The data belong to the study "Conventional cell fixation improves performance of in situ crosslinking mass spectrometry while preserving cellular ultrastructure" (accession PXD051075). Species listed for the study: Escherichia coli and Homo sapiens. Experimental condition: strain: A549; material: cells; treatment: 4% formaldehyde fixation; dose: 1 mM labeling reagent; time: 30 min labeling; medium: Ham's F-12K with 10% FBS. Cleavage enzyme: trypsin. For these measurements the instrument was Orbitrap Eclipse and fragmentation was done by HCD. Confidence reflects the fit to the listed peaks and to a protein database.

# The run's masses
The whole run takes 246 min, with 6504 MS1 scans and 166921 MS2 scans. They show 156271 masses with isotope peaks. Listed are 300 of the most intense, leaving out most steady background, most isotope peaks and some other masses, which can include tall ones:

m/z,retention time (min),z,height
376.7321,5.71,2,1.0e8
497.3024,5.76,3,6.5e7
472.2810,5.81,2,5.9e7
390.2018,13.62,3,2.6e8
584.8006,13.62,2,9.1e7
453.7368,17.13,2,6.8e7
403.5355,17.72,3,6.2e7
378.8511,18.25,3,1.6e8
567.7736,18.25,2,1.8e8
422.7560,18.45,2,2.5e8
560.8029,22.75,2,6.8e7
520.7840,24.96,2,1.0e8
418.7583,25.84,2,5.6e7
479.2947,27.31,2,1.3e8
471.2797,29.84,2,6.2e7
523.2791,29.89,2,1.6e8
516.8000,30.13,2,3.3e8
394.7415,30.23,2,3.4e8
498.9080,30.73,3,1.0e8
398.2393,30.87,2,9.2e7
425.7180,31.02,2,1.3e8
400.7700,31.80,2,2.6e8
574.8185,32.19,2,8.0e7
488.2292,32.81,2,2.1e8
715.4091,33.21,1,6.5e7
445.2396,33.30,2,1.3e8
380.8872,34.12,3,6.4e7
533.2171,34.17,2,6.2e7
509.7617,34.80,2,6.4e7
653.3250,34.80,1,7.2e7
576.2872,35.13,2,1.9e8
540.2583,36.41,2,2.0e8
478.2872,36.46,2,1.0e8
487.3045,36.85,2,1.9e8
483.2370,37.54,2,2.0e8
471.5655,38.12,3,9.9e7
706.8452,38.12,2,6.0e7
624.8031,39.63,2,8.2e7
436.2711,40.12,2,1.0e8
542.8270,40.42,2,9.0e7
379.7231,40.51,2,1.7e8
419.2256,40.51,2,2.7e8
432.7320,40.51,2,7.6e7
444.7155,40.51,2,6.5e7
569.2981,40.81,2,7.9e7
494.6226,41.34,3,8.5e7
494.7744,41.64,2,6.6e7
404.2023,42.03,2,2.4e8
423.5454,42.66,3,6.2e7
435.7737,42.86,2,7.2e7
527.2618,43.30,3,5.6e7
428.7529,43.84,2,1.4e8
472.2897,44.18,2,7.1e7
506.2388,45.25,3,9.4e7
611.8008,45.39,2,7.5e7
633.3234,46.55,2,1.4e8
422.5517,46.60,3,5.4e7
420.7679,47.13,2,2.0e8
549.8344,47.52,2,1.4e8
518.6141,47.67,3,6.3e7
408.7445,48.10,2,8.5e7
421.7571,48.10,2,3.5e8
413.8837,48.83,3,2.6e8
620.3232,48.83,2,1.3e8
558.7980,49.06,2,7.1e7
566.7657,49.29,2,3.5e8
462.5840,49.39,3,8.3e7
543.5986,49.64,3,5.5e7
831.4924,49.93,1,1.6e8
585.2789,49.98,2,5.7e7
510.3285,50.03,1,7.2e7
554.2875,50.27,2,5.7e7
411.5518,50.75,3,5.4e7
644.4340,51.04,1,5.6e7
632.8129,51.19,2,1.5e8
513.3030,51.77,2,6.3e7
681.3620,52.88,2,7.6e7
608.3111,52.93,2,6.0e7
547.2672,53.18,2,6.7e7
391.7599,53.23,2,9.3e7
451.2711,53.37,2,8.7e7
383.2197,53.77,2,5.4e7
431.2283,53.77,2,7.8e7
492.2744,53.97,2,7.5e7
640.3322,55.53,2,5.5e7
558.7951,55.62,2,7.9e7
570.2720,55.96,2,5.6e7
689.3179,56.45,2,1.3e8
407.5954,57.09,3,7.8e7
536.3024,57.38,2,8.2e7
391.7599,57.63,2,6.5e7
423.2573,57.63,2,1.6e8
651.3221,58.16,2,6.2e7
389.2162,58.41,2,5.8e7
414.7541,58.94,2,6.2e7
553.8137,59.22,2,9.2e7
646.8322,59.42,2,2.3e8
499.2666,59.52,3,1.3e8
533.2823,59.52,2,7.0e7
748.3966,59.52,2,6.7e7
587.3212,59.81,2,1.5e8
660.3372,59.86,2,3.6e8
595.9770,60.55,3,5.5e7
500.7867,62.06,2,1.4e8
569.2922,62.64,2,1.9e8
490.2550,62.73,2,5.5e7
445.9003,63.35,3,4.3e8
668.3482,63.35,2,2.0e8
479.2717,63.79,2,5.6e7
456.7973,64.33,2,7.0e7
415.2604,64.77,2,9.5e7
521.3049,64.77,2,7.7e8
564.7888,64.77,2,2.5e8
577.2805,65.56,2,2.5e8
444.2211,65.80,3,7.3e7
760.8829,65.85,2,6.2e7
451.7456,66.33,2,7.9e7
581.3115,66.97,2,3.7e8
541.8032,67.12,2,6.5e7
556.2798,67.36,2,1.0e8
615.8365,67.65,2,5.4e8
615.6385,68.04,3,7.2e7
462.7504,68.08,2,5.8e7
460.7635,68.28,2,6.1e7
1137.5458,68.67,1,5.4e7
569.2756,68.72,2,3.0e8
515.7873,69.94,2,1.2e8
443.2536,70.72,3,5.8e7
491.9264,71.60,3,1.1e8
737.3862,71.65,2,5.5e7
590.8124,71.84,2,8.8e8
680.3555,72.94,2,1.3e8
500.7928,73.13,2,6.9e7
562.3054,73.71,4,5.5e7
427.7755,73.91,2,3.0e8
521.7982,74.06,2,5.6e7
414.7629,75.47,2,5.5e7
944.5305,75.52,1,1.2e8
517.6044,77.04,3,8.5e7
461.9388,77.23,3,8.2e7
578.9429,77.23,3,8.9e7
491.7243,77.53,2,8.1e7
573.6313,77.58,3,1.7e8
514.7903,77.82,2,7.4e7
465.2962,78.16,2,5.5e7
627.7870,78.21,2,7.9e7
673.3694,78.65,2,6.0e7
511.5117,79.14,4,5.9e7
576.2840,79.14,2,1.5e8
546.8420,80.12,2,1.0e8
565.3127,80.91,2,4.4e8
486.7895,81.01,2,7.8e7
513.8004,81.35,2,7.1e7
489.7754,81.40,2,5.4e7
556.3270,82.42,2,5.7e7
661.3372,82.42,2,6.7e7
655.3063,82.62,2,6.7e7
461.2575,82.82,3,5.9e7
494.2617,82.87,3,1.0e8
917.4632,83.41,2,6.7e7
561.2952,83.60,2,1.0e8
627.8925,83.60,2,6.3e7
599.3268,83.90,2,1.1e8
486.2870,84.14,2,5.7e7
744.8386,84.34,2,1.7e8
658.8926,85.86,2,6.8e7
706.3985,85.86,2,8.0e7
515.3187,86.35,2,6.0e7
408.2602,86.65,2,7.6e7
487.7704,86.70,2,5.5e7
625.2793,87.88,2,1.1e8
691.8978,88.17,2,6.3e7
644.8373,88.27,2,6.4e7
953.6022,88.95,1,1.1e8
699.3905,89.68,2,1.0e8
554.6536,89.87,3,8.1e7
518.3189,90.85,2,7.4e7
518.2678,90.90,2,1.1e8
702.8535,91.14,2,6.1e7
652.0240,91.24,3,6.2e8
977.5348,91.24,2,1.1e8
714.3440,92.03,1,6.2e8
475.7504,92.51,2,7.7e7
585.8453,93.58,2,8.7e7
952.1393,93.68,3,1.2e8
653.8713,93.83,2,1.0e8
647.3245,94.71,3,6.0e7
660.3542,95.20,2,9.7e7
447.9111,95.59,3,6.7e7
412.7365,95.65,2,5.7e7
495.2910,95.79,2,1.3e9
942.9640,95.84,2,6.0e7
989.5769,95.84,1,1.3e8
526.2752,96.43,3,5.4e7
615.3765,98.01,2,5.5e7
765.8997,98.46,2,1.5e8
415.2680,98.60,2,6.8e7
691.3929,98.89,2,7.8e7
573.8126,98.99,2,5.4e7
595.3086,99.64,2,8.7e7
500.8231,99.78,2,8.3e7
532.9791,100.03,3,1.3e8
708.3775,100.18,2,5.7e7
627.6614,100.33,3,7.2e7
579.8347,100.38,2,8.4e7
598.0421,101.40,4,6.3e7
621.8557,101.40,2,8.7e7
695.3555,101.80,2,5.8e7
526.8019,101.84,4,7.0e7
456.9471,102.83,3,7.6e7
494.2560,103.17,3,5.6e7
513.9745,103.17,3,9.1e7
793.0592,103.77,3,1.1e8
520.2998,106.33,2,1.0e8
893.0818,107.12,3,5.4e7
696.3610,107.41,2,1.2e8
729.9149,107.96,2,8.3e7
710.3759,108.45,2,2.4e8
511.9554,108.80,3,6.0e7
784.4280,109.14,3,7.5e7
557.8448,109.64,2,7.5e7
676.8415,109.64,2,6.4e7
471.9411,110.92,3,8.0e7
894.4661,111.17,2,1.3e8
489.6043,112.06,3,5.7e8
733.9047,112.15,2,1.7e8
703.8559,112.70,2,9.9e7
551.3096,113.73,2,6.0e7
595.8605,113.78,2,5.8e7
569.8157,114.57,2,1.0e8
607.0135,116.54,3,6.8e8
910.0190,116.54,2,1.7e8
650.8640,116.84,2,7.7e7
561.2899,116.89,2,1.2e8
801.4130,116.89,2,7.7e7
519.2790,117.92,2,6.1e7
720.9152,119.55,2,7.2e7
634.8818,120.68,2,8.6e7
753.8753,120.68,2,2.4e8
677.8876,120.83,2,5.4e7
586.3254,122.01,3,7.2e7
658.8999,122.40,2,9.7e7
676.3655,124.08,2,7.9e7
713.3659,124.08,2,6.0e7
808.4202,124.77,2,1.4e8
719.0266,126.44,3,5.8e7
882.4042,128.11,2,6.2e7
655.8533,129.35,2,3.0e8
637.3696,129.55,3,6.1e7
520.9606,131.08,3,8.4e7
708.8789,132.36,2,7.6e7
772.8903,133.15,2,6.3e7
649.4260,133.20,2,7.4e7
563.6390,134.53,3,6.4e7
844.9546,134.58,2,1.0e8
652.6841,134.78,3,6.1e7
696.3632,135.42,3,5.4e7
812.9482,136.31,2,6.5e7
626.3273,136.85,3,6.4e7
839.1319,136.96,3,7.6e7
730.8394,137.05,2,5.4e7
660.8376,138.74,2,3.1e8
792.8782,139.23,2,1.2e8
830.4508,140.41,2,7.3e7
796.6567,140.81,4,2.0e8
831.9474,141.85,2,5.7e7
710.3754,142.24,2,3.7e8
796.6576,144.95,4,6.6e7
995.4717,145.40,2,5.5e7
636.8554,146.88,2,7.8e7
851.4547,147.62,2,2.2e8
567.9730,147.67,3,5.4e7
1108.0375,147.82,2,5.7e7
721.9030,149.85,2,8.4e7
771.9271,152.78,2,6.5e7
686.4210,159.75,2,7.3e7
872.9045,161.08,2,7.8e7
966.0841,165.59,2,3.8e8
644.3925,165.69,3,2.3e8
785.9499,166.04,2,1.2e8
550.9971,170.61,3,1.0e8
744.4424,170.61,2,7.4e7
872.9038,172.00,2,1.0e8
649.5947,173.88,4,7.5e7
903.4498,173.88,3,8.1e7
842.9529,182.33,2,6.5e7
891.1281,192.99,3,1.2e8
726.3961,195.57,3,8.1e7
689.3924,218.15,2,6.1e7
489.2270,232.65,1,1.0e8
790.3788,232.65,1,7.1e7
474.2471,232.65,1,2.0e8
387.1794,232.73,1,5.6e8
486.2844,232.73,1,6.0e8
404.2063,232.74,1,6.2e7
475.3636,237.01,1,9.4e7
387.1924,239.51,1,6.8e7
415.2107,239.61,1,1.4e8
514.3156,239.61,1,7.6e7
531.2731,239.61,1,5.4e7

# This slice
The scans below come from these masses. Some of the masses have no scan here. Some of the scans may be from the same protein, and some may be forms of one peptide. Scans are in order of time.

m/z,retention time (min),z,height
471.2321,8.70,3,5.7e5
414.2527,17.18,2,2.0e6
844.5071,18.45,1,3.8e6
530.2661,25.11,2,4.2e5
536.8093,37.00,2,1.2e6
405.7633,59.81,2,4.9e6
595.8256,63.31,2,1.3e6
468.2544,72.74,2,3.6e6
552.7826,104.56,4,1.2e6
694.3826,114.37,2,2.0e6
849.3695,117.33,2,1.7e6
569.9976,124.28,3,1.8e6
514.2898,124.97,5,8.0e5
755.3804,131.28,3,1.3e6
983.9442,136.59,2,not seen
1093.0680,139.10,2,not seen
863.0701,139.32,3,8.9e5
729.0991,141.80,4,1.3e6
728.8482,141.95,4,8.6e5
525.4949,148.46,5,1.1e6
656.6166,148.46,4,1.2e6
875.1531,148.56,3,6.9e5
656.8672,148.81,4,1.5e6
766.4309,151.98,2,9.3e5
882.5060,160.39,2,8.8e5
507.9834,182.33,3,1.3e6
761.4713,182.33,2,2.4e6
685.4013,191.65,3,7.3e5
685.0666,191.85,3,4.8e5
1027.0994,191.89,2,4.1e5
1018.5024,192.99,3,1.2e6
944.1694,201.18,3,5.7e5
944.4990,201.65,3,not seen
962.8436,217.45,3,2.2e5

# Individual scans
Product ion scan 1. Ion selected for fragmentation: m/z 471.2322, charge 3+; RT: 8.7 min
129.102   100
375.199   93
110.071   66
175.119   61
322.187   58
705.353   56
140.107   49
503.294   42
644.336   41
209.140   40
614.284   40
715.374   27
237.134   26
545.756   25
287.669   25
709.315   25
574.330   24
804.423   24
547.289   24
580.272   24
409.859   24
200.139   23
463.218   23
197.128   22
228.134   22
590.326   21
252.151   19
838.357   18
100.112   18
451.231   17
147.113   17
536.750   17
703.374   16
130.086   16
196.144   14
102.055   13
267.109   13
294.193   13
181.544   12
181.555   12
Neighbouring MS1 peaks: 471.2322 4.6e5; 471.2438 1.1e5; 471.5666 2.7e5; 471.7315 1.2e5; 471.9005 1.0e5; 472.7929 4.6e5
Annotation: y1 +R at 175.119; y3 +AE at 375.199; y4 +K at 503.294; y4++ at 252.151; y5 +A at 574.330; y5++ at 287.669; y6 +E at 703.374; y9++ +EEE at 545.756; y10++ +H at 614.284; y10+++ at 409.859; b2 +K(+56.03)H at 322.187; b3 +E at 451.231; b4 +E at 580.272; b5 +E at 709.315; b6 +E at 838.357; y9-H2O++ at 536.750; a2 at 294.193; int AK at 200.139; int HE at 267.109; imm. E at 102.055; imm. H at 110.071
Likeliest peptide: K(+56.03)HEEEEAKAER (0.90)
Protein: Proteasome subunit alpha type-4 (PSMA4, P25789)

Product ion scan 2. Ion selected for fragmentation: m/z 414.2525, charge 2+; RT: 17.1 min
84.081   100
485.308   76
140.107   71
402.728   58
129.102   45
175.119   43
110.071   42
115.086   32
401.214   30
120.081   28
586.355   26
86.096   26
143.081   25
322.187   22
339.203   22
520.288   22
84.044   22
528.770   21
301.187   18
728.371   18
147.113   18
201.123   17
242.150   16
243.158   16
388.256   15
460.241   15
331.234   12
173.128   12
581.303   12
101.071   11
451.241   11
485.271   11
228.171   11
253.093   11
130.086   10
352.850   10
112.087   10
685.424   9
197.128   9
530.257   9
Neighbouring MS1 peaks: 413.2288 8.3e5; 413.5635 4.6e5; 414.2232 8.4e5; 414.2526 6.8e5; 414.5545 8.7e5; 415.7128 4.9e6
Annotation: y1 +K at 147.113; y6 at 685.424; b2 +AA at 143.081; y1-H2O at 129.102; y1-NH3 at 130.086; y4-H2O++ at 242.150; a2 at 115.086; a3 at 228.171; imm. E-H2O at 84.044; imm. K-NH3 at 84.081; imm. L/I at 86.096
Likeliest peptide: AALAEKPK (0.50); or GAITQPLK (0.05)
Protein: Cystathionine gamma-synthase (metB, P00935, Escherichia coli), if the peptide is right

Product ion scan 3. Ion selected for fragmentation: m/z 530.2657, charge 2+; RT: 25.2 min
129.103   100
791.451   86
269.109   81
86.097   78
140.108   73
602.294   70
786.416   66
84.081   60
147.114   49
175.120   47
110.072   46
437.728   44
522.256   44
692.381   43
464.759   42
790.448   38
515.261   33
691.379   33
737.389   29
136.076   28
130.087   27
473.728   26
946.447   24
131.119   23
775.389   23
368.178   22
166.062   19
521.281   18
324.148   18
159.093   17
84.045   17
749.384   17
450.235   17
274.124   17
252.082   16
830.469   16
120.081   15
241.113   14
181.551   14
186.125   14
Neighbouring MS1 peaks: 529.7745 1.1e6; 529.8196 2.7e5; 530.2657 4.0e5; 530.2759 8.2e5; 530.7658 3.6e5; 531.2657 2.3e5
Annotation: y1 +R at 175.120; y4 +PNE at 515.261; y5 +S at 602.294; y6 +K(+56.03) at 786.416; y7 +C(+57.02) at 946.447; y7++ at 473.728; b2 +IC(+57.02) at 274.124; imm. E-H2O at 84.045; imm. L/I at 86.097
Likeliest peptide: IC(+57.02)K(+56.03)SPNER (0.90)
Protein: Cytoplasmic dynein 1 heavy chain 1 (DYNC1H1, Q14204)

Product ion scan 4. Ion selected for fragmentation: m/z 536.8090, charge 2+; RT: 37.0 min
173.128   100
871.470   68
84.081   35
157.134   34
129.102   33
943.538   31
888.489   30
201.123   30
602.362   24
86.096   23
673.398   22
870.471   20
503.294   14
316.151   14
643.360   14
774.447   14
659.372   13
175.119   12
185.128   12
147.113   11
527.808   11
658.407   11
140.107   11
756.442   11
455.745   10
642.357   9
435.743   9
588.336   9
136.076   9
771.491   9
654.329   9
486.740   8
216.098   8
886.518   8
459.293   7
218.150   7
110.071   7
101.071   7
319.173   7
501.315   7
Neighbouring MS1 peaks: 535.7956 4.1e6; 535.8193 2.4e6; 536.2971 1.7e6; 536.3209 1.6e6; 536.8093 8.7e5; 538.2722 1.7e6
Annotation: y1 +R at 175.119; y3 +SG at 319.173; y4 +K(+56.03) at 503.294; y5 +V at 602.362; y6 +A at 673.398; y7 +T at 774.447; y8 +N at 888.489; b2 +AI at 185.128; y7-H2O at 756.442; y8-H2O at 870.471; y8-NH3 at 871.470; y8-H2O++ at 435.743; a2 at 157.134; precursor-H2O++ at 527.808; int NT at 216.098; imm. L/I at 86.096
Likeliest peptide: AINTAVK(+56.03)SGR (0.90)
Protein: Cytoplasmic dynein 1 heavy chain 1 (DYNC1H1, Q14204)

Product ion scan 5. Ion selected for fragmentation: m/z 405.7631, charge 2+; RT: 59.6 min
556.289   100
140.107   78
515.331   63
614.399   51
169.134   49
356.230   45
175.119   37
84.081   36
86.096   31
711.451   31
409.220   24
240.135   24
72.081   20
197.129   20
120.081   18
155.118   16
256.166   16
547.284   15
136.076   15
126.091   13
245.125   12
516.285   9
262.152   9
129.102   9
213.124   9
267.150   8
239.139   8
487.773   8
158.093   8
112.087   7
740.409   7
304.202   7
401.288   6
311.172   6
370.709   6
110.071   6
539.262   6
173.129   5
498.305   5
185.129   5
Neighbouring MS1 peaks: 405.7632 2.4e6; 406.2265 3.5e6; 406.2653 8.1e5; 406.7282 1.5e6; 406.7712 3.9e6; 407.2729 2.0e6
Annotation: y1 +R at 175.119; y3 +LL at 401.288; y4 +N at 515.331; y5 +V at 614.399; y6 +P at 711.451; y6++ at 356.230; b2 +VP at 197.129; y1-NH3 at 158.093; y4-NH3 at 498.305; a2 at 169.134; int PVN at 311.172; imm. V at 72.081; imm. L/I at 86.096; imm. R-NH3 at 112.087
Likeliest peptide: VPVNLLR (0.99)
Protein: Cytoplasmic dynein 1 heavy chain 1 (DYNC1H1, Q14204)

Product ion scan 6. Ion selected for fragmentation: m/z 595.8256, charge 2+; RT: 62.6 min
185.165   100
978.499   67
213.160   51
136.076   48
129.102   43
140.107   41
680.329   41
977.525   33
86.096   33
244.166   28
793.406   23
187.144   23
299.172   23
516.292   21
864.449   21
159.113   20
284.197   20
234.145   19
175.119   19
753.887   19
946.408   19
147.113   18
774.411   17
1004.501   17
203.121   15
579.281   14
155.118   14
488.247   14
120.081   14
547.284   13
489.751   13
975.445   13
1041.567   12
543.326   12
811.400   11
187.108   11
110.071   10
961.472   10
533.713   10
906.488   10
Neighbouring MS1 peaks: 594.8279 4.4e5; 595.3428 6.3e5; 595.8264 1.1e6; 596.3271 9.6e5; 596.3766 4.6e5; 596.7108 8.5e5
Annotation: y1 +K at 147.113; y2 +S at 234.145; y5 +MDV at 579.281; y6 +T at 680.329; y7 +K(+56.03) at 864.449; y8 +N at 978.499; y8++ at 489.751; b2 +VL at 213.160; y1-H2O at 129.102; y8-NH3 at 961.472; a2 at 185.165; int VS-CO at 159.113; int VS at 187.108; int NK(+56.03) at 299.172; imm. L/I at 86.096
Likeliest peptide: VLNK(+56.03)TMDVSK (0.90)
Protein: Proteasome subunit alpha type-4 (PSMA4, P25789)

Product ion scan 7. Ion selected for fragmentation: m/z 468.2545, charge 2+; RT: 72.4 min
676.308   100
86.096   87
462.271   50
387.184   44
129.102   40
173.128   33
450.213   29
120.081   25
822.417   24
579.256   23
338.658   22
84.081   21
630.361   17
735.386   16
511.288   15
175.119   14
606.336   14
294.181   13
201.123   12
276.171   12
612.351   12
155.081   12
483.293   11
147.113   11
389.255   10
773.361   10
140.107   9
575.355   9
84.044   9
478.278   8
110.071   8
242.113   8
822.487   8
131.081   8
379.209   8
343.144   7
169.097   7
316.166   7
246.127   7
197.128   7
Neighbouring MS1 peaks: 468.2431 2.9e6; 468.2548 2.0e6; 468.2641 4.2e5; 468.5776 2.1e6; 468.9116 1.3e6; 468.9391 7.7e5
Annotation: y1 +K at 147.113; y2 +F at 294.181; y4 +PA at 462.271; y5 +L at 575.355; y6 +C(+57.02) at 735.386; y7 +S at 822.417; b2 +LS at 201.123; y1-H2O at 129.102; b3-H2O at 343.144; a2 at 173.128; int PAF at 316.166; imm. K-NH3 at 84.081; imm. L/I at 86.096; imm. F at 120.081
Likeliest peptide: LSC(+57.02)LPAFK (0.99)
Protein: Cytoplasmic dynein 1 heavy chain 1 (DYNC1H1, Q14204)
Likely co-fragmented peptide: FKIPGSPPESMGR [z=3] - y1 at 175.119; b2 at 276.171; b3 at 389.255; y4 at 450.213; y5 at 579.256; b6 at 630.361; y6 at 676.308; y7 at 773.361

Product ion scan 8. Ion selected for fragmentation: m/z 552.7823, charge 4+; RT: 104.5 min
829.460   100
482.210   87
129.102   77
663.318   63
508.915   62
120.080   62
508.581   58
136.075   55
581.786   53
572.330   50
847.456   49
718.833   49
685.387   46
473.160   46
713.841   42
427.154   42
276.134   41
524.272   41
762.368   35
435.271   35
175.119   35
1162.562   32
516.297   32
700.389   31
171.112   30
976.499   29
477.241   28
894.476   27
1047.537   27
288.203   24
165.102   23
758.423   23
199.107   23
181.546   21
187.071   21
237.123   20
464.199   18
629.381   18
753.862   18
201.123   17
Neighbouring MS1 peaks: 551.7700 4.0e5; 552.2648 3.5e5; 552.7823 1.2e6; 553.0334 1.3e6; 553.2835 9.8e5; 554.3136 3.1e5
Annotation: y1 +R at 175.119; y2 +L at 288.203; y3 +F at 435.271; y4 +H at 572.330; y5 +Q at 700.389; y6 +F at 847.456; y7 +E at 976.499; y8 +A at 1047.537; y8++ at 524.272; y9 +D at 1162.562; y9++ at 581.786; y10++ +Y at 663.318; y11++ +T at 713.841; y12++ +P at 762.368; y12+++ at 508.581; b7 at 685.387; int PT-CO at 171.112; int GE at 187.071; int PT at 199.107; int TV at 201.123; int FQ at 276.134; imm. F at 120.080; imm. Y at 136.075; y12+++ M+1 at 508.915
Likeliest peptide: LKGTVGEPTYDAEFQHFLR (0.99)
Protein: Cytoplasmic dynein 1 heavy chain 1 (DYNC1H1, Q14204)

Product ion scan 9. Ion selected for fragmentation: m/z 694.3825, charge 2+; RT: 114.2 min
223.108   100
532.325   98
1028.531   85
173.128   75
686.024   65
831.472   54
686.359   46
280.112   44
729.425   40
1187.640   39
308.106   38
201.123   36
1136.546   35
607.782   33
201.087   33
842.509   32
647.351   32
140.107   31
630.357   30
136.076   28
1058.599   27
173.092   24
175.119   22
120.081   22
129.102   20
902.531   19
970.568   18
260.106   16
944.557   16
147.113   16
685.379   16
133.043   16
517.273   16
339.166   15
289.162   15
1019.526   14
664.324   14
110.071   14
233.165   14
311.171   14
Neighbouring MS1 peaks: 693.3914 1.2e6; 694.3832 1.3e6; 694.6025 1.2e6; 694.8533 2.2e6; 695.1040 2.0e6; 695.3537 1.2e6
Annotation: y1 +R at 175.119; y4 +PLF at 532.325; y5 +D at 647.351; y6 +K(+56.03) at 831.472; y7 +I at 944.557; y8 +N at 1058.599; y9 +E at 1187.640; b2 +TV at 201.123; a2 at 173.128; precursor-H2O++ at 685.379; imm. F at 120.081
Likeliest peptide: TVENIK(+56.03)DPLFR (0.90)
Protein: Cytoplasmic dynein 1 heavy chain 1 (DYNC1H1, Q14204)

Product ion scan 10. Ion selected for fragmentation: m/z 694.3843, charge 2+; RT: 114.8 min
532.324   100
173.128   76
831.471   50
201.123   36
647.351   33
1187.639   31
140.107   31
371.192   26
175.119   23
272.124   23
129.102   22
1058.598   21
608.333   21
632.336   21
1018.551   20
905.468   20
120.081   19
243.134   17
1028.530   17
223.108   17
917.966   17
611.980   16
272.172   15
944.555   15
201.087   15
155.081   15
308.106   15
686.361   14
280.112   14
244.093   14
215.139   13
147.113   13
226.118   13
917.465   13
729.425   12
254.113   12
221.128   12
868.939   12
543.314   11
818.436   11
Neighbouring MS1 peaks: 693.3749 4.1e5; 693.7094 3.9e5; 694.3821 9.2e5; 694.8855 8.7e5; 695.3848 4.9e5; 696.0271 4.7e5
Same precursor as scan 9. Shared peaks include that scan's b2, y1, y4, y5, y6, y7, y8 and y9.
Annotation: y1 +R at 175.119; y4 +PLF at 532.324; y5 +D at 647.351; y6 +K(+56.03) at 831.471; y7 +I at 944.555; y8 +N at 1058.598; y9 +E at 1187.639; b2 +TV at 201.123; a2 at 173.128; int EN at 244.093; imm. F at 120.081
Likeliest peptide: TVENIK(+56.03)DPLFR (0.90)
Protein: Cytoplasmic dynein 1 heavy chain 1 (DYNC1H1, Q14204)

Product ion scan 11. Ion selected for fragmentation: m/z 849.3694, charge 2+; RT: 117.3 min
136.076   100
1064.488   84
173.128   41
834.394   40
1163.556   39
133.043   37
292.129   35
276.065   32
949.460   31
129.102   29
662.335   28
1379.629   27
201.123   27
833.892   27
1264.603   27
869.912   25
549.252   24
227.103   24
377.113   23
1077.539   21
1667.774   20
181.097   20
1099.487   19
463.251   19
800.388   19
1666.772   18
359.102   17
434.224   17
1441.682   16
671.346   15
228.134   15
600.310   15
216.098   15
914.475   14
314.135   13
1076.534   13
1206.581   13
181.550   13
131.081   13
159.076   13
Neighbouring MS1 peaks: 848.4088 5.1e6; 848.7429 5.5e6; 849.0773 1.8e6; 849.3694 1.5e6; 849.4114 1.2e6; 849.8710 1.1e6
Annotation: y4 at 434.224; y5 +D at 549.252; y6 +L at 662.335; y8 +TW at 949.460; y9 +D at 1064.488; y10 +V at 1163.556; y11 +T at 1264.603; y12 +D at 1379.629; b2 +SA at 159.076; y1-H2O at 129.102; y2-NH3 at 201.123; a2 at 131.081; int C(+57.02)DT-H2O at 359.102; int C(+57.02)DT at 377.113; imm. C(cam) at 133.043
Likeliest peptide: SAC(+57.02)DTVDTWLDDTAK (0.99)
Protein: Cytoplasmic dynein 1 heavy chain 1 (DYNC1H1, Q14204)
Likely co-fragmented peptide: SLYQSAGVAPESFEYIEAHGTGTK [z=3] - y5 at 463.251; y6 at 600.310; y7 at 671.346; y8 at 800.388; y10 at 1076.534

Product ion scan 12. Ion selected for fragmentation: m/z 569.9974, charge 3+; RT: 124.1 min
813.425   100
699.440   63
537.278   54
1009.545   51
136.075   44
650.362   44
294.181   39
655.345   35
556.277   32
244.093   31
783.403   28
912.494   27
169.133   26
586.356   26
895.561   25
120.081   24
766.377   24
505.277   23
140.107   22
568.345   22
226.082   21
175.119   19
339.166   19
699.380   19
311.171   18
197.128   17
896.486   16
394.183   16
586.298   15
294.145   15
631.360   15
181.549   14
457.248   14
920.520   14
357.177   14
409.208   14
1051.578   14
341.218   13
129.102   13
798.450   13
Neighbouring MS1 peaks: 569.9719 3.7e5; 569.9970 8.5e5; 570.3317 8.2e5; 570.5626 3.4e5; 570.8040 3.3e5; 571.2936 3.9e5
Annotation: y1 +R at 175.119; y4 +NFT at 537.278; y5 +L at 650.362; y6 +Y at 813.425; y7 +V at 912.494; y8 +P at 1009.545; y8++ at 505.277; b6 at 586.356; b7 +L at 699.440; b9 +PV at 895.561; b6-H2O at 568.345; b7-H2O++ at 341.218; int PV-CO at 169.133; int PV at 197.128; imm. F at 120.081; imm. Y at 136.075
Likeliest peptide: KASVVTLPVYLNFTR (0.99)
Protein: Cytoplasmic dynein 1 heavy chain 1 (DYNC1H1, Q14204)

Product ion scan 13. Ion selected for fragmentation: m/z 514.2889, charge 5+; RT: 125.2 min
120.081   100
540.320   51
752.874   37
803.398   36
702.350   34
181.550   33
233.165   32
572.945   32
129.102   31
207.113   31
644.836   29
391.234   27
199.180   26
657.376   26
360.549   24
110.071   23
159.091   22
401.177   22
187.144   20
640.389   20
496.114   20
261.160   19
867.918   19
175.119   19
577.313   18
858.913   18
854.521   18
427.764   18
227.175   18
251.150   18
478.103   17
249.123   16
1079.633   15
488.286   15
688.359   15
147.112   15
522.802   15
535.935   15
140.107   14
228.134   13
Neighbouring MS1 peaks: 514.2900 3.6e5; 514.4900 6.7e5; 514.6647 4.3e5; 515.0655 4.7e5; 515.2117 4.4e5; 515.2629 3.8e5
Annotation: y1 +R at 175.119; y5 at 640.389; y7 +TL at 854.521; y7++ at 427.764; y9 +PQ at 1079.633; y9++ at 540.320; y9+++ at 360.549; b12++ at 688.359; a2 at 187.144; imm. H at 110.071; imm. W at 159.091
Likeliest peptide: TLHTTASNWLHLIPQTLSHLKR (0.60)
Protein: Cytoplasmic dynein 1 heavy chain 1 (DYNC1H1, Q14204), if the peptide is right

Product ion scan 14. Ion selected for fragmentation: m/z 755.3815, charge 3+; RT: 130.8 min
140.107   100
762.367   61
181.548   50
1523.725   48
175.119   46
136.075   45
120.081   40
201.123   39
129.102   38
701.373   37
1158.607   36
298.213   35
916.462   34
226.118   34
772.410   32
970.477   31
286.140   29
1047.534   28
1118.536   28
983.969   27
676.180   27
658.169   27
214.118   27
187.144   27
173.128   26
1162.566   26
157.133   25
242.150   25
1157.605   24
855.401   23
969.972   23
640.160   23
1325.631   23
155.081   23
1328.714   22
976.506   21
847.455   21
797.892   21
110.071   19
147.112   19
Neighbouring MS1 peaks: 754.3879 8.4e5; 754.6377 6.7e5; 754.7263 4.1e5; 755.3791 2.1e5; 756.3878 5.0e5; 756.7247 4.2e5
Against scan 8, the neutral mass is about 56.02 Da heavier. Recurring here: scan 8's y1, y6, y7, y8, y9 and y12++.
Annotation: y1 +R at 175.119; y6 at 847.455; y7 +E at 976.506; y8 +A at 1047.534; y9 +D at 1162.566; y10 +Y at 1325.631; y12 +PT at 1523.725; y12++ at 762.367; y14++ +GE at 855.401; y17++ +GTV at 983.969; b2 +LK(+56.03) at 298.213; int VGE at 286.140; imm. H at 110.071; imm. F at 120.081; imm. Y at 136.075
Likeliest peptide: LK(+56.03)GTVGEPTYDAEFQHFLR (0.90)
Protein: Cytoplasmic dynein 1 heavy chain 1 (DYNC1H1, Q14204)

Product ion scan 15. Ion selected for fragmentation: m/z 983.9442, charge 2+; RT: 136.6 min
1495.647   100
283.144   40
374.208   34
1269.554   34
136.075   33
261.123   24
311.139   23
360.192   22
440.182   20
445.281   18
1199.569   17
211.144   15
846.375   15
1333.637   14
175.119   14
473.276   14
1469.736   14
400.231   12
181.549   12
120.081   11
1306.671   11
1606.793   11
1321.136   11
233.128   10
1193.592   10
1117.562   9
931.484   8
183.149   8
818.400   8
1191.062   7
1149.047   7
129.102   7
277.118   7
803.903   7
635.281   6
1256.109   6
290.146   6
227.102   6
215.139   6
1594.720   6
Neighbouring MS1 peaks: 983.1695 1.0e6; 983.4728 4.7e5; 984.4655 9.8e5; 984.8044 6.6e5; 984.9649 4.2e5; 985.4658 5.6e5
Annotation: y1 +R at 175.119; y7 at 818.400; y8 +L at 931.484; y9 +W at 1117.562; y11 +DT at 1333.637
Likeliest peptide: SAC(+57.02)DTVDTWLDDTAK(+56.03)GR (0.35)
Protein: Cytoplasmic dynein 1 heavy chain 1 (DYNC1H1, Q14204), if the peptide is right

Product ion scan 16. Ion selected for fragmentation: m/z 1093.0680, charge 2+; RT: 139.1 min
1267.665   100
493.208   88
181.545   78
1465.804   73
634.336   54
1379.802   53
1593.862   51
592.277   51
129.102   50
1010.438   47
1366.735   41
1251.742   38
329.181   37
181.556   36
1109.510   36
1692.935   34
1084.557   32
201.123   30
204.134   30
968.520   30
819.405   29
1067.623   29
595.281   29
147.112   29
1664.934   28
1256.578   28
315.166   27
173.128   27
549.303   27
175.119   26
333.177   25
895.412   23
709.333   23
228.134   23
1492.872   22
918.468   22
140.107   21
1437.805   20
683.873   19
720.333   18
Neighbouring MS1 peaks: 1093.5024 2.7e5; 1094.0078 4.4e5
Annotation: y1 +K at 147.112; y2 +G at 204.134; y3 +E at 333.177; y4 +C(+57.02) at 493.208; y5 +V at 592.277; y6 +Q at 720.333; y7 +V at 819.405; y8 +V at 918.468; b8 at 968.520; b11 +LAD at 1267.665; b11++ at 634.336; b12 +V at 1366.735; b12++ at 683.873; b13 +V at 1465.804; b14 +Q at 1593.862; b15 +V at 1692.935; y1-H2O at 129.102; y3-H2O at 315.166; a13 at 1437.805; a15 at 1664.934; precursor-NH3++ at 1084.557; int VQ at 228.134
Likeliest peptide: LLQDVRQDLADVVQVC(+57.02)EGK (0.99)
Protein: Cytoplasmic dynein 1 heavy chain 1 (DYNC1H1, Q14204)

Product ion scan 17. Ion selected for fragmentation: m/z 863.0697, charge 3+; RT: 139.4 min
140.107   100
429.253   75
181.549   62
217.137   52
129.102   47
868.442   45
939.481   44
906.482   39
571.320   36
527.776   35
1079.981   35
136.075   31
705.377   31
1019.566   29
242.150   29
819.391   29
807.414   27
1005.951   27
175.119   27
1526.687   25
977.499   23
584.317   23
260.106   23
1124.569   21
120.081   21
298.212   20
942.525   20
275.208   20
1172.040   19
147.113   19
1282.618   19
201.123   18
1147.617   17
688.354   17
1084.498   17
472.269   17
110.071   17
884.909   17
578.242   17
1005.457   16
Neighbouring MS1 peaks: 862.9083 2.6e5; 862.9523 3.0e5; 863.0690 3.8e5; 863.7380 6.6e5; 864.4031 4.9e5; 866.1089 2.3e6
Annotation: y1 +K at 147.113; y2 +K at 275.208; y6 at 705.377; y7 +Y at 868.442; y8 +A at 939.481; y11 +DDL at 1282.618; y13 +DE at 1526.687; y15++ +LE at 884.909; y18++ +MQM at 1079.981; y19++ +K(+56.03) at 1172.040; b3 +MLK(+56.03) at 429.253; b5 +MQ at 688.354; b6 +M at 819.391; y1-H2O at 129.102; y17-H2O++ at 1005.457; y17-NH3++ at 1005.951; a2 at 217.137; int MQ at 260.106; int LK(+56.03) at 298.212; imm. Y at 136.075
Likeliest peptide: MLK(+56.03)MQMLEDEDDLAYAETEKK (0.90)
Protein: Cytoplasmic dynein 1 heavy chain 1 (DYNC1H1, Q14204)

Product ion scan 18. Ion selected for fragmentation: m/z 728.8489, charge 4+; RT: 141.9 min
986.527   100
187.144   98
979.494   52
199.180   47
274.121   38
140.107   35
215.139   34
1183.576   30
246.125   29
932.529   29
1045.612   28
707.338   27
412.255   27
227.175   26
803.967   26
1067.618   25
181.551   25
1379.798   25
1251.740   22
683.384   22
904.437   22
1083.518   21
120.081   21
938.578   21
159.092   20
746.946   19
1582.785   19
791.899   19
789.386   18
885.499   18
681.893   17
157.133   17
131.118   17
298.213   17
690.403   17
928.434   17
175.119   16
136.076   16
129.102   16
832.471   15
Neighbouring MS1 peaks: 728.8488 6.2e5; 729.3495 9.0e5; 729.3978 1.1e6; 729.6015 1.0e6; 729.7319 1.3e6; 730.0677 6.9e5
Annotation: y5 at 683.384; y13 at 1582.785; y13++ at 791.899; y18++ at 1083.518; y20++ +SL at 1183.576; y20+++ at 789.386; b2 +IC(+57.02) at 274.121; y1-H2O at 129.102; a2 at 246.125; imm. W at 159.092
Likeliest peptide: IC(+57.02)SWSLDMLSHPQDSMELVHK(+56.03)QSK (0.35)
Protein: Cytoplasmic dynein 1 intermediate chain 2 (DYNC1I2, Q13409), if the peptide is right

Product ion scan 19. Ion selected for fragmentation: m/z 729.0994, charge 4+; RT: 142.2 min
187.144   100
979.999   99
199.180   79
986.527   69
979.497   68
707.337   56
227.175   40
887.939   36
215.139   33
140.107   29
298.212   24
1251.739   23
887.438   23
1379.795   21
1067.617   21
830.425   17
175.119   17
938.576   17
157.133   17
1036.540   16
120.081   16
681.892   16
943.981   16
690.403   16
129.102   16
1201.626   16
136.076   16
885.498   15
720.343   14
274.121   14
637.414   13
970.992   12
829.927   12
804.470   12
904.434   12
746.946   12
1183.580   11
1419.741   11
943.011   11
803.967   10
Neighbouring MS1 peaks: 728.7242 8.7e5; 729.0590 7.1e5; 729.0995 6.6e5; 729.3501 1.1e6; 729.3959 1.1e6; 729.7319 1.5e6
Annotation: y20++ at 1183.580; b2 +IC(+57.02) at 274.121; y1-H2O at 129.102
Likeliest peptide: IC(+57.02)SWSLDMLSHPQDSMELVHK(+56.03)QSK as its M+1 isotope (0.30); or IC(+57.02)SWSLDMLSHPQDSMELVHKQSK(+56.03) as its M+1 isotope (0.10)
Protein: Cytoplasmic dynein 1 intermediate chain 2 (DYNC1I2, Q13409), if the peptide is right

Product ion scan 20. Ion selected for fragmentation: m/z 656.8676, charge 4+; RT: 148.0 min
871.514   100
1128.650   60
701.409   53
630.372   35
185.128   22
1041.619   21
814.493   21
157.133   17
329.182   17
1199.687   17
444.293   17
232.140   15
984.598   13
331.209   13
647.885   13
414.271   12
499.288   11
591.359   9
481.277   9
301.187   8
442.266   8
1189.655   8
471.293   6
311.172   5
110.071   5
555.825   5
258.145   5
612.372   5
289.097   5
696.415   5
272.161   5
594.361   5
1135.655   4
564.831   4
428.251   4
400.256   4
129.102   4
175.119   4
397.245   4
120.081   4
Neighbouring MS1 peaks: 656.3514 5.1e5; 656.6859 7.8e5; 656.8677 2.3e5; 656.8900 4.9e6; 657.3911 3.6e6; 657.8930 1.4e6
Annotation: y1 +R at 175.119; y5 at 696.415; y9 at 1135.655; imm. H at 110.071
Likeliest peptide: TLHTTASNWLHLIPQTLSHLK(+56.03)R as its M+1 isotope (0.30)
Protein: Cytoplasmic dynein 1 heavy chain 1 (DYNC1H1, Q14204), if the peptide is right

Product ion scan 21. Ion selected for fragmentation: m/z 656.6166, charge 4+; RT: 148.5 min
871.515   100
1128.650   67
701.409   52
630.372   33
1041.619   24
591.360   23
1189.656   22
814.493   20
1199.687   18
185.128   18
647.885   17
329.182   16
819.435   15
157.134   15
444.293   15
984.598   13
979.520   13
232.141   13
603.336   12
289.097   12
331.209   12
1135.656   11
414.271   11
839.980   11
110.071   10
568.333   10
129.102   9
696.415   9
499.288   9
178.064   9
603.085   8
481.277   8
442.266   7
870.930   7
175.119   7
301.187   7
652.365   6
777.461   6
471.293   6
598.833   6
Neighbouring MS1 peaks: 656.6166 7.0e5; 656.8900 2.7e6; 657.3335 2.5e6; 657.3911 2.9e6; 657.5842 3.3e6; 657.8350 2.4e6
Annotation: y1 +R at 175.119; y5 at 696.415; y9 at 1135.656; y9++ at 568.333; y20++++ at 603.085; precursor-NH3++++ at 652.365; imm. H at 110.071; y20++++ M+1 at 603.336
Likeliest peptide: TLHTTASNWLHLIPQTLSHLK(+56.03)R (0.35)
Protein: Cytoplasmic dynein 1 heavy chain 1 (DYNC1H1, Q14204), if the peptide is right

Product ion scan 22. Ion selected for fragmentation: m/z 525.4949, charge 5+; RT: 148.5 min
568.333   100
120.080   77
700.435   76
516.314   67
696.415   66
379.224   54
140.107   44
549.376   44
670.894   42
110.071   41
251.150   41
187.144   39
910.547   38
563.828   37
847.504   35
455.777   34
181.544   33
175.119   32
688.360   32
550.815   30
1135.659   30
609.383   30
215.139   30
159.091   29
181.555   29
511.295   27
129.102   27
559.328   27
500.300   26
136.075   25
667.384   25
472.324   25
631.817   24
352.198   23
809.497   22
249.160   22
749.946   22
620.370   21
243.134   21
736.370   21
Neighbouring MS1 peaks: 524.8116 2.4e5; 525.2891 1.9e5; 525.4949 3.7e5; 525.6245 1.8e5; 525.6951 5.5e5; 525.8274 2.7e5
Annotation: y1 +R at 175.119; y3 +LK(+56.03) at 472.324; y4 +H at 609.383; y5 +S at 696.415; y6 +L at 809.497; y7 +T at 910.547; y7++ at 455.777; y9 +PQ at 1135.659; y9++ at 568.333; y9+++ at 379.224; y12++ +HLI at 749.946; y12+++ at 500.300; b2 +TL at 215.139; b3 +H at 352.198; b11++ at 631.817; b12++ +L at 688.360; y8-NH3++ at 511.295; y9-H2O++ at 559.328; a2 at 187.144; int LH at 251.150; imm. H at 110.071; imm. W at 159.091
Likeliest peptide: TLHTTASNWLHLIPQTLSHLK(+56.03)R (0.90)
Protein: Cytoplasmic dynein 1 heavy chain 1 (DYNC1H1, Q14204)

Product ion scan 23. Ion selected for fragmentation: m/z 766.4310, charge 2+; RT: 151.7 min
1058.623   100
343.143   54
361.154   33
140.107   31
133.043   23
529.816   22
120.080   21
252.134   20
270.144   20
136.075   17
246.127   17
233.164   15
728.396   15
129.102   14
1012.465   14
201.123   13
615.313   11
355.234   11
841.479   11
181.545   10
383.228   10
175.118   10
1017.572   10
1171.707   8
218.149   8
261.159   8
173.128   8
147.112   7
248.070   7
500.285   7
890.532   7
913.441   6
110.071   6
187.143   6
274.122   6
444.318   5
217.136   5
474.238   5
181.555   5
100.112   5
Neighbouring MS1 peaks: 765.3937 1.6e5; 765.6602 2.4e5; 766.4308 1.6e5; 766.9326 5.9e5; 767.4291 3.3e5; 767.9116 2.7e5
Compared with scan 7, the neutral mass is about 596.35 Da heavier. The peaks in common include scan 7's b2 and y1. Moved by the same mass: that scan's y2 to 890.532 (y7 here), y4 to 1058.623 (y9 here), y5 to 1171.707 (y10 here).
Annotation: y1 +K at 147.112; y2 +A at 218.149; y4 +LI at 444.318; y7 +FK(+56.03)D at 890.532; y9 +PA at 1058.623; y9++ at 529.816; y10 +L at 1171.707; b2 +LS at 201.123; b3 +C(+57.02) at 361.154; b4 +L at 474.238; y1-H2O at 129.102; b3-H2O at 343.143; a2 at 173.128; int C(+57.02)L-CO at 246.127; int SC(+57.02) at 248.070; int C(+57.02)L at 274.122; int PAFK(+56.03) at 500.285; int PAFK(+56.03)D at 615.313; int PAFK(+56.03)DL at 728.396; imm. F at 120.080; imm. C(cam) at 133.043
Likeliest peptide: LSC(+57.02)LPAFK(+56.03)DLIAK (0.90)
Protein: Cytoplasmic dynein 1 heavy chain 1 (DYNC1H1, Q14204)

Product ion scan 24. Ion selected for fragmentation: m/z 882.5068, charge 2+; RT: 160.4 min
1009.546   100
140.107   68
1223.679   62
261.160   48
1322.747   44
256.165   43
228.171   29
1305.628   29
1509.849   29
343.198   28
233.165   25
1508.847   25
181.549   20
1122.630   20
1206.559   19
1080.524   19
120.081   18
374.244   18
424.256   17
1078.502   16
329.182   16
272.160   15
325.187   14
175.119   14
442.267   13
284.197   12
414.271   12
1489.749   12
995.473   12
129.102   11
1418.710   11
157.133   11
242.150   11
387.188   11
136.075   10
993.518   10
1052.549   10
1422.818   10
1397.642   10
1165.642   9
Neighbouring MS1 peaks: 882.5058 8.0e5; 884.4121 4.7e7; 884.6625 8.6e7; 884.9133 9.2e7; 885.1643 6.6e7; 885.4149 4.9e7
Annotation: y1 +R at 175.119; y8 at 1009.546; y9 +L at 1122.630; y10 +T at 1223.679; y11 +V at 1322.747; y13 +SV at 1508.847; b2 +K(+56.03)A at 256.165; b3 +S at 343.198; b4 +V at 442.267; b3-H2O at 325.187; b4-H2O at 424.256; a1 at 157.133; a2 at 228.171; a4 at 414.271; imm. F at 120.081; imm. Y at 136.075; y13 M+1 at 1509.849
Likeliest peptide: K(+56.03)ASVVTLPVYLNFTR (0.90)
Protein: Cytoplasmic dynein 1 heavy chain 1 (DYNC1H1, Q14204)

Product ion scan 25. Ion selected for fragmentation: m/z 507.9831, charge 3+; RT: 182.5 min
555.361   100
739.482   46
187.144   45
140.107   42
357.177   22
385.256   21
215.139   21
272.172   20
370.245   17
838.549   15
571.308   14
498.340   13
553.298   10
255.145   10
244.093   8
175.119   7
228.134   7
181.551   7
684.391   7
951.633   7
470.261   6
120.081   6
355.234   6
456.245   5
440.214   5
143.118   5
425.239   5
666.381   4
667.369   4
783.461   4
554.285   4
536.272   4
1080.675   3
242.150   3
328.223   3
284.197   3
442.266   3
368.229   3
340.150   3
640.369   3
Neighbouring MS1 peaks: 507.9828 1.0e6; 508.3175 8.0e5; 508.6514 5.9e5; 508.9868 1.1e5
Annotation: y1 +R at 175.119; y2 +P at 272.172; y3 +L at 385.256; y4 +I at 498.340; y5 +G at 555.361; y6 +K(+56.03) at 739.482; y6++ at 370.245; y7 +V at 838.549; y8 +L at 951.633; y9 +E at 1080.675; b2 +TL at 215.139; b3 +I at 328.223; b4 +N at 442.266; b5 +E at 571.308; b6 +L at 684.391; b7 +V at 783.461; y2-NH3 at 255.145; y3-NH3 at 368.229; b4-NH3 at 425.239; b5-H2O at 553.298; b5-NH3 at 554.285; b6-H2O at 666.381; b6-NH3 at 667.369; a2 at 187.144; int IN at 228.134; int K(+56.03)G at 242.150; int NE at 244.093; int VK(+56.03) at 284.197; int K(+56.03)GI at 355.234; int INE at 357.177; int NELV at 456.245; int LINE at 470.261
Likeliest peptide: TLINELVK(+56.03)GILPR (0.90)
Protein: Cytoplasmic dynein 1 heavy chain 1 (DYNC1H1, Q14204)

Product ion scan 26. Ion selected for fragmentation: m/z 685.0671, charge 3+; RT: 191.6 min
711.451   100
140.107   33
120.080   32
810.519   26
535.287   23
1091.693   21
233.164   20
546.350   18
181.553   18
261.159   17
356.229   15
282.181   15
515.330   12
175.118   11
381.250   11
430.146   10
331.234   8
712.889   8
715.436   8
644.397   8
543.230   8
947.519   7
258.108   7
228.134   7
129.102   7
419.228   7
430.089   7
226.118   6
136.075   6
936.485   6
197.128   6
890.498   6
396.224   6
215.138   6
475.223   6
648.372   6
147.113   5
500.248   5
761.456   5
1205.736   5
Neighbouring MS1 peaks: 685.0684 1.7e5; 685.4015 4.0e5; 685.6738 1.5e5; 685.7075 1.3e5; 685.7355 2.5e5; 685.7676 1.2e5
Annotation: y1 +R at 175.118; y4 +NLL at 515.330; y6 +PV at 711.451; y6++ at 356.229; y7 +V at 810.519; y9 +PK(+56.03) at 1091.693; y9++ at 546.350; y10 +N at 1205.736; b2 +LF at 261.159; y12-H2O++ at 715.436; a2 at 233.164; int VP at 197.128; int LT at 215.138; int IN at 228.134; int PK(+56.03) at 282.181; int PK(+56.03)V at 381.250; int NPK(+56.03) at 396.224; int LTME at 475.223; imm. F at 120.080
Likeliest peptide: LFLTMEINPK(+56.03)VPVNLLR (0.40)
Protein: Cytoplasmic dynein 1 heavy chain 1 (DYNC1H1, Q14204), if the peptide is right

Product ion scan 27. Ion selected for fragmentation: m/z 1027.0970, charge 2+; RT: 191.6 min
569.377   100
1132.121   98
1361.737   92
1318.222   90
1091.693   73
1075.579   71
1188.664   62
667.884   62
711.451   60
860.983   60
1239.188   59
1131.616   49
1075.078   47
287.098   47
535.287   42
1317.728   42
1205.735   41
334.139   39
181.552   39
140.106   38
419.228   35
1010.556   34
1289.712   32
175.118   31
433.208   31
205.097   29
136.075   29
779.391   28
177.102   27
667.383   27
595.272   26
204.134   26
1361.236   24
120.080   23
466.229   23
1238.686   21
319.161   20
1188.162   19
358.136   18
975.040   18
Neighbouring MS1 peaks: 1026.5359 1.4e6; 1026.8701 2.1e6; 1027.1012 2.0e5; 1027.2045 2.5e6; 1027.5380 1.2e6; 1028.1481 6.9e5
Annotation: y1 +R at 175.118; y6 at 711.451; y9 +PK(+56.03)V at 1091.693; y10 +N at 1205.735; imm. F at 120.080
Likeliest peptide: LFLTMEINPK(+56.03)VPVNLLR (0.40)
Protein: Cytoplasmic dynein 1 heavy chain 1 (DYNC1H1, Q14204), if the peptide is right

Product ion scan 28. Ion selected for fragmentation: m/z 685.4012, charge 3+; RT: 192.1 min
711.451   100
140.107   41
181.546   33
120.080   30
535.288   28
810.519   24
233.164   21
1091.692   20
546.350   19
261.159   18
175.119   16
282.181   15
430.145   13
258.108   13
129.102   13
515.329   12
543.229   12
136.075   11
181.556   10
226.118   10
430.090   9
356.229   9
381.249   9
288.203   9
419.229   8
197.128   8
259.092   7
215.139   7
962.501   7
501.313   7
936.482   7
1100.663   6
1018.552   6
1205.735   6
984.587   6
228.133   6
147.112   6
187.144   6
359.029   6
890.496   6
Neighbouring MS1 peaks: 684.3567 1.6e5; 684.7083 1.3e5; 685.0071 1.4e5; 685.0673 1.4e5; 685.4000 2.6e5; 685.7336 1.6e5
Annotation: y1 +R at 175.119; y2 +L at 288.203; y4 +NL at 515.329; y6 +PV at 711.451; y6++ at 356.229; y7 +V at 810.519; y9 +PK(+56.03) at 1091.692; y9++ at 546.350; y10 +N at 1205.735; b2 +LF at 261.159; b8 at 962.501; a2 at 233.164; int LT-CO at 187.144; int VP at 197.128; int LT at 215.139; int IN at 228.133; int PK(+56.03) at 282.181; int PK(+56.03)V at 381.249; imm. F at 120.080
Likeliest peptide: LFLTMEINPK(+56.03)VPVNLLR as its M+1 isotope (0.90)
Protein: Cytoplasmic dynein 1 heavy chain 1 (DYNC1H1, Q14204)

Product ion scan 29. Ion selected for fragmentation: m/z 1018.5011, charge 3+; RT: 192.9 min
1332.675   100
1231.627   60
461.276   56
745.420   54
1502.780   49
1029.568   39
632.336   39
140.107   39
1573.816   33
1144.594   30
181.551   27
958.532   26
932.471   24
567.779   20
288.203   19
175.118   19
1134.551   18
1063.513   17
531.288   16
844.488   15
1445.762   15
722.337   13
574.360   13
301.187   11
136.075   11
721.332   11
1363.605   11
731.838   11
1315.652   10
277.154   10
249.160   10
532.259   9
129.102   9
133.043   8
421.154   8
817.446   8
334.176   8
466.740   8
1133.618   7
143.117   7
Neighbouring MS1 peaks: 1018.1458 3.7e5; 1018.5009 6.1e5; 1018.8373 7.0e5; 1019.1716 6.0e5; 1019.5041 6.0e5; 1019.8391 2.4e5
Annotation: y1 +R at 175.118; y2 +L at 288.203; y4 +NE at 531.288; y5 +T at 632.336; y6 +L at 745.420; y7 +V at 844.488; y8 +N at 958.532; y9 +A at 1029.568; y10 +D at 1144.594; y11 +S at 1231.627; y12 +T at 1332.675; y13 +I at 1445.762; y14 +G at 1502.780; y15 +A at 1573.816; b2 +IY at 277.154; b3 +K(+56.03) at 461.276; b4 +L at 574.360; b6 +NE at 817.446; b7 +D at 932.471; b7++ at 466.740; b8 +M at 1063.513; b8++ at 532.259; b9 +A at 1134.551; b9++ at 567.779; y12-NH3 at 1315.652; b11-H2O at 1363.605; b12-H2O++ at 731.838; a2 at 249.160; imm. C(cam) at 133.043; imm. Y at 136.075
Likeliest peptide: IYK(+56.03)LNEDMAC(+57.02)SVAGITSDANVLTNELR (0.90)
Protein: Proteasome subunit alpha type-4 (PSMA4, P25789)

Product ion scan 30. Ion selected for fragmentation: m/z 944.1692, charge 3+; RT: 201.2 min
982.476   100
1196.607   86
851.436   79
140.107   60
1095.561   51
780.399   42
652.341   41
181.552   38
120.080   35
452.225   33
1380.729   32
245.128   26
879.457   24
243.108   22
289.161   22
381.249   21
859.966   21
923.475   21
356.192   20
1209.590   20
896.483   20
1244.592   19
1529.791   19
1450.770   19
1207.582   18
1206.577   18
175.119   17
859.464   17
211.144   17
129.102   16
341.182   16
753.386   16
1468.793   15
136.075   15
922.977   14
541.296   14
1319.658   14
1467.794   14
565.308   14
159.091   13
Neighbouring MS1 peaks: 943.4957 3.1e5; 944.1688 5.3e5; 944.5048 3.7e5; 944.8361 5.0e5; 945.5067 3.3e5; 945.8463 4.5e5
Annotation: y1 +R at 175.119; y3 +GG at 289.161; y4 +Y at 452.225; y5 +I at 565.308; y6 +S at 652.341; y7 +Q at 780.399; y8 +A at 851.436; y9 +M at 982.476; y10 +L at 1095.561; y11 +T at 1196.607; y12 +K(+56.03) at 1380.729; b2 +QN at 243.108; b3 +I at 356.192; b8 at 896.483; b13 at 1450.770; b8-NH3 at 879.457; b15-H2O++ at 859.464; b15-NH3++ at 859.966; int IP at 211.144; int PDK at 341.182; imm. Y at 136.075; imm. W at 159.091
Likeliest peptide: QNISPDKIPWSALK(+56.03)TLMAQSIYGGR (0.90)
Protein: Cytoplasmic dynein 1 heavy chain 1 (DYNC1H1, Q14204)

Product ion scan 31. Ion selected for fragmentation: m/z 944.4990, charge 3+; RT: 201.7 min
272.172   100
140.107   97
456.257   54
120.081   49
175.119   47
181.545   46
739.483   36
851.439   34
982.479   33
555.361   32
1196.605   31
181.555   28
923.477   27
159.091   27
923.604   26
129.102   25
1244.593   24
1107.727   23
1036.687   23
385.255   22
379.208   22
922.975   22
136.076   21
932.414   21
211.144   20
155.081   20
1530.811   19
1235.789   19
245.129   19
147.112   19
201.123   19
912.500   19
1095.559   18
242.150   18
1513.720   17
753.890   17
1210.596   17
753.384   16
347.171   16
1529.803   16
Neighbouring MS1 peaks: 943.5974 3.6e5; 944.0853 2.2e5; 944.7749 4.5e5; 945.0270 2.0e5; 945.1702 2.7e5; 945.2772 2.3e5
Annotation: y1 +R at 175.119; y8 at 851.439; y9 +M at 982.479; y10 +L at 1095.559; y11 +T at 1196.605; imm. Y at 136.076; imm. W at 159.091
Likeliest peptide: QN(+0.98)ISPDKIPWSALK(+56.03)TLMAQSIYGGR (0.20); or QNISPDKIPWSALK(+56.03)TLMAQSIYGGR as its M+1 isotope (0.10); or QNISPDK(+56.03)IPWSALKTLMAQSIYGGR as its M+1 isotope (0.05)
Protein: Cytoplasmic dynein 1 heavy chain 1 (DYNC1H1, Q14204), if the peptide is right

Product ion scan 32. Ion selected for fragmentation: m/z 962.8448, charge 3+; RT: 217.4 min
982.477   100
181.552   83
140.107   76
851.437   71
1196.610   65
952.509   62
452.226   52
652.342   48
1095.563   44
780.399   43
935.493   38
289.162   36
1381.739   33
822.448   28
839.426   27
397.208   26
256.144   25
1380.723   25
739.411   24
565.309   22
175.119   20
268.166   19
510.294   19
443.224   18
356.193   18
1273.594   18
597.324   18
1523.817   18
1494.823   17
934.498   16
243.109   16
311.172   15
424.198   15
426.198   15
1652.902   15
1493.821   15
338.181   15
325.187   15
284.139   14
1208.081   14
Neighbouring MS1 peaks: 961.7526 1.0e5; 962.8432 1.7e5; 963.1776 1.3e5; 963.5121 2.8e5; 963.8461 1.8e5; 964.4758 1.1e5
Relative to scan 30, this peptide measures about 56.03 Da heavier. The peaks in common include scan 30's y5, y6, y7, y8, y9, y10, y11 and y12. Shifted by that mass: that scan's b8 to 952.509.
Annotation: y1 +R at 175.119; y3 +GG at 289.162; y4 +Y at 452.226; y5 +I at 565.309; y6 +S at 652.342; y7 +Q at 780.399; y8 +A at 851.437; y9 +M at 982.477; y10 +L at 1095.563; y11 +T at 1196.610; y12 +K(+56.03) at 1380.723; y13 +L at 1493.821; b2 +QN at 243.109; b3 +I at 356.193; b4 +S at 443.224; b7 +PDK(+56.03) at 839.426; b8 +I at 952.509; b3-H2O at 338.181; b4-NH3 at 426.198; b8-H2O at 934.498; int PW-CO at 256.144; int PW at 284.139; int PDK(+56.03) at 397.208; int PDK(+56.03)I at 510.294; int PWSALK(+56.03) at 739.411; y13 M+1 at 1494.823
Likeliest peptide: QNISPDK(+56.03)IPWSALK(+56.03)TLMAQSIYGGR (0.90)
Protein: Cytoplasmic dynein 1 heavy chain 1 (DYNC1H1, Q14204)

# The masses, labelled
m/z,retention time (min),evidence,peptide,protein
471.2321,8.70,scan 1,K(+56.03)HEEEEAKAER,PSMA4
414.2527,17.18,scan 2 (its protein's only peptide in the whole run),AALAEKPK (uncertain),"metB, if the peptide is right (rests on one peptide)"
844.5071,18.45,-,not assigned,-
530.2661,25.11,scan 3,IC(+57.02)K(+56.03)SPNER,DYNC1H1
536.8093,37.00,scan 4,AINTAVK(+56.03)SGR,DYNC1H1
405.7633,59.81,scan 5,VPVNLLR,DYNC1H1
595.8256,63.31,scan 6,VLNK(+56.03)TMDVSK,PSMA4
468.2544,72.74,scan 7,LSC(+57.02)LPAFK,DYNC1H1
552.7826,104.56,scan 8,LKGTVGEPTYDAEFQHFLR,DYNC1H1
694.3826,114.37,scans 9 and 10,TVENIK(+56.03)DPLFR,DYNC1H1
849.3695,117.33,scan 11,SAC(+57.02)DTVDTWLDDTAK,DYNC1H1
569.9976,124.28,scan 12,KASVVTLPVYLNFTR,DYNC1H1
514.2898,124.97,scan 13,TLHTTASNWLHLIPQTLSHLKR (uncertain),"DYNC1H1, if the peptide is right"
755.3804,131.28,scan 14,LK(+56.03)GTVGEPTYDAEFQHFLR,DYNC1H1
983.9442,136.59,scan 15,SAC(+57.02)DTVDTWLDDTAK(+56.03)GR (only a guess),"DYNC1H1, if the peptide is right"
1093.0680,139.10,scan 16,LLQDVRQDLADVVQVC(+57.02)EGK,DYNC1H1
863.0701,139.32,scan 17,MLK(+56.03)MQMLEDEDDLAYAETEKK,DYNC1H1
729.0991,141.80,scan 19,IC(+57.02)SWSLDMLSHPQDSMELVHK(+56.03)QSK as its M+1 isotope (only a guess),"DYNC1I2, if the peptide is right"
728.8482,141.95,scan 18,IC(+57.02)SWSLDMLSHPQDSMELVHK(+56.03)QSK (only a guess),"DYNC1I2, if the peptide is right"
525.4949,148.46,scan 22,TLHTTASNWLHLIPQTLSHLK(+56.03)R,DYNC1H1
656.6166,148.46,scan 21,TLHTTASNWLHLIPQTLSHLK(+56.03)R (only a guess),"DYNC1H1, if the peptide is right"
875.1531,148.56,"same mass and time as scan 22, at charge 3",TLHTTASNWLHLIPQTLSHLK(+56.03)R,DYNC1H1
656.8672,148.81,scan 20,TLHTTASNWLHLIPQTLSHLK(+56.03)R as its M+1 isotope (only a guess),"DYNC1H1, if the peptide is right"
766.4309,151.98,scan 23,LSC(+57.02)LPAFK(+56.03)DLIAK,DYNC1H1
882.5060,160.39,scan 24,K(+56.03)ASVVTLPVYLNFTR,DYNC1H1
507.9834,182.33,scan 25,TLINELVK(+56.03)GILPR,DYNC1H1
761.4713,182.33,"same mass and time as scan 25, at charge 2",TLINELVK(+56.03)GILPR,DYNC1H1
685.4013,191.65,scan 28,LFLTMEINPK(+56.03)VPVNLLR as its M+1 isotope,DYNC1H1
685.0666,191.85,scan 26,LFLTMEINPK(+56.03)VPVNLLR (only a guess),"DYNC1H1, if the peptide is right"
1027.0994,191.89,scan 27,LFLTMEINPK(+56.03)VPVNLLR (only a guess),"DYNC1H1, if the peptide is right"
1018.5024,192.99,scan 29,IYK(+56.03)LNEDMAC(+57.02)SVAGITSDANVLTNELR,PSMA4
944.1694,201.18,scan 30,QNISPDKIPWSALK(+56.03)TLMAQSIYGGR,DYNC1H1
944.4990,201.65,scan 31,QN(+0.98)ISPDKIPWSALK(+56.03)TLMAQSIYGGR (only a guess),"DYNC1H1, if the peptide is right"
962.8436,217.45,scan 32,QNISPDK(+56.03)IPWSALK(+56.03)TLMAQSIYGGR,DYNC1H1

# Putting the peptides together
- Scans 1, 6 and 29: 3 peptides of Proteasome subunit alpha type-4 (PSMA4, P25789). These scans cover residues 65-91, 196-205 and 239-249 of its 261 residues.
- Scans 3, 4, 5, 7, 8, 9, 10, 11, 12, 14, 16, 17, 22, 23, 24, 25, 28, 30 and 32: 15 peptides of Cytoplasmic dynein 1 heavy chain 1 (DYNC1H1, Q14204). These scans cover residues 3892-3910, 3938-3950, 4083-4092, 4124-4140, 4169-4176, 4214-4228, 4231-4255, 4343-4363, 4379-4411, 4423-4441, 4450-4462 and 4601-4615 of its 4646 residues. Scans 13, 15, 20, 21, 26, 27 and 31 may belong here too.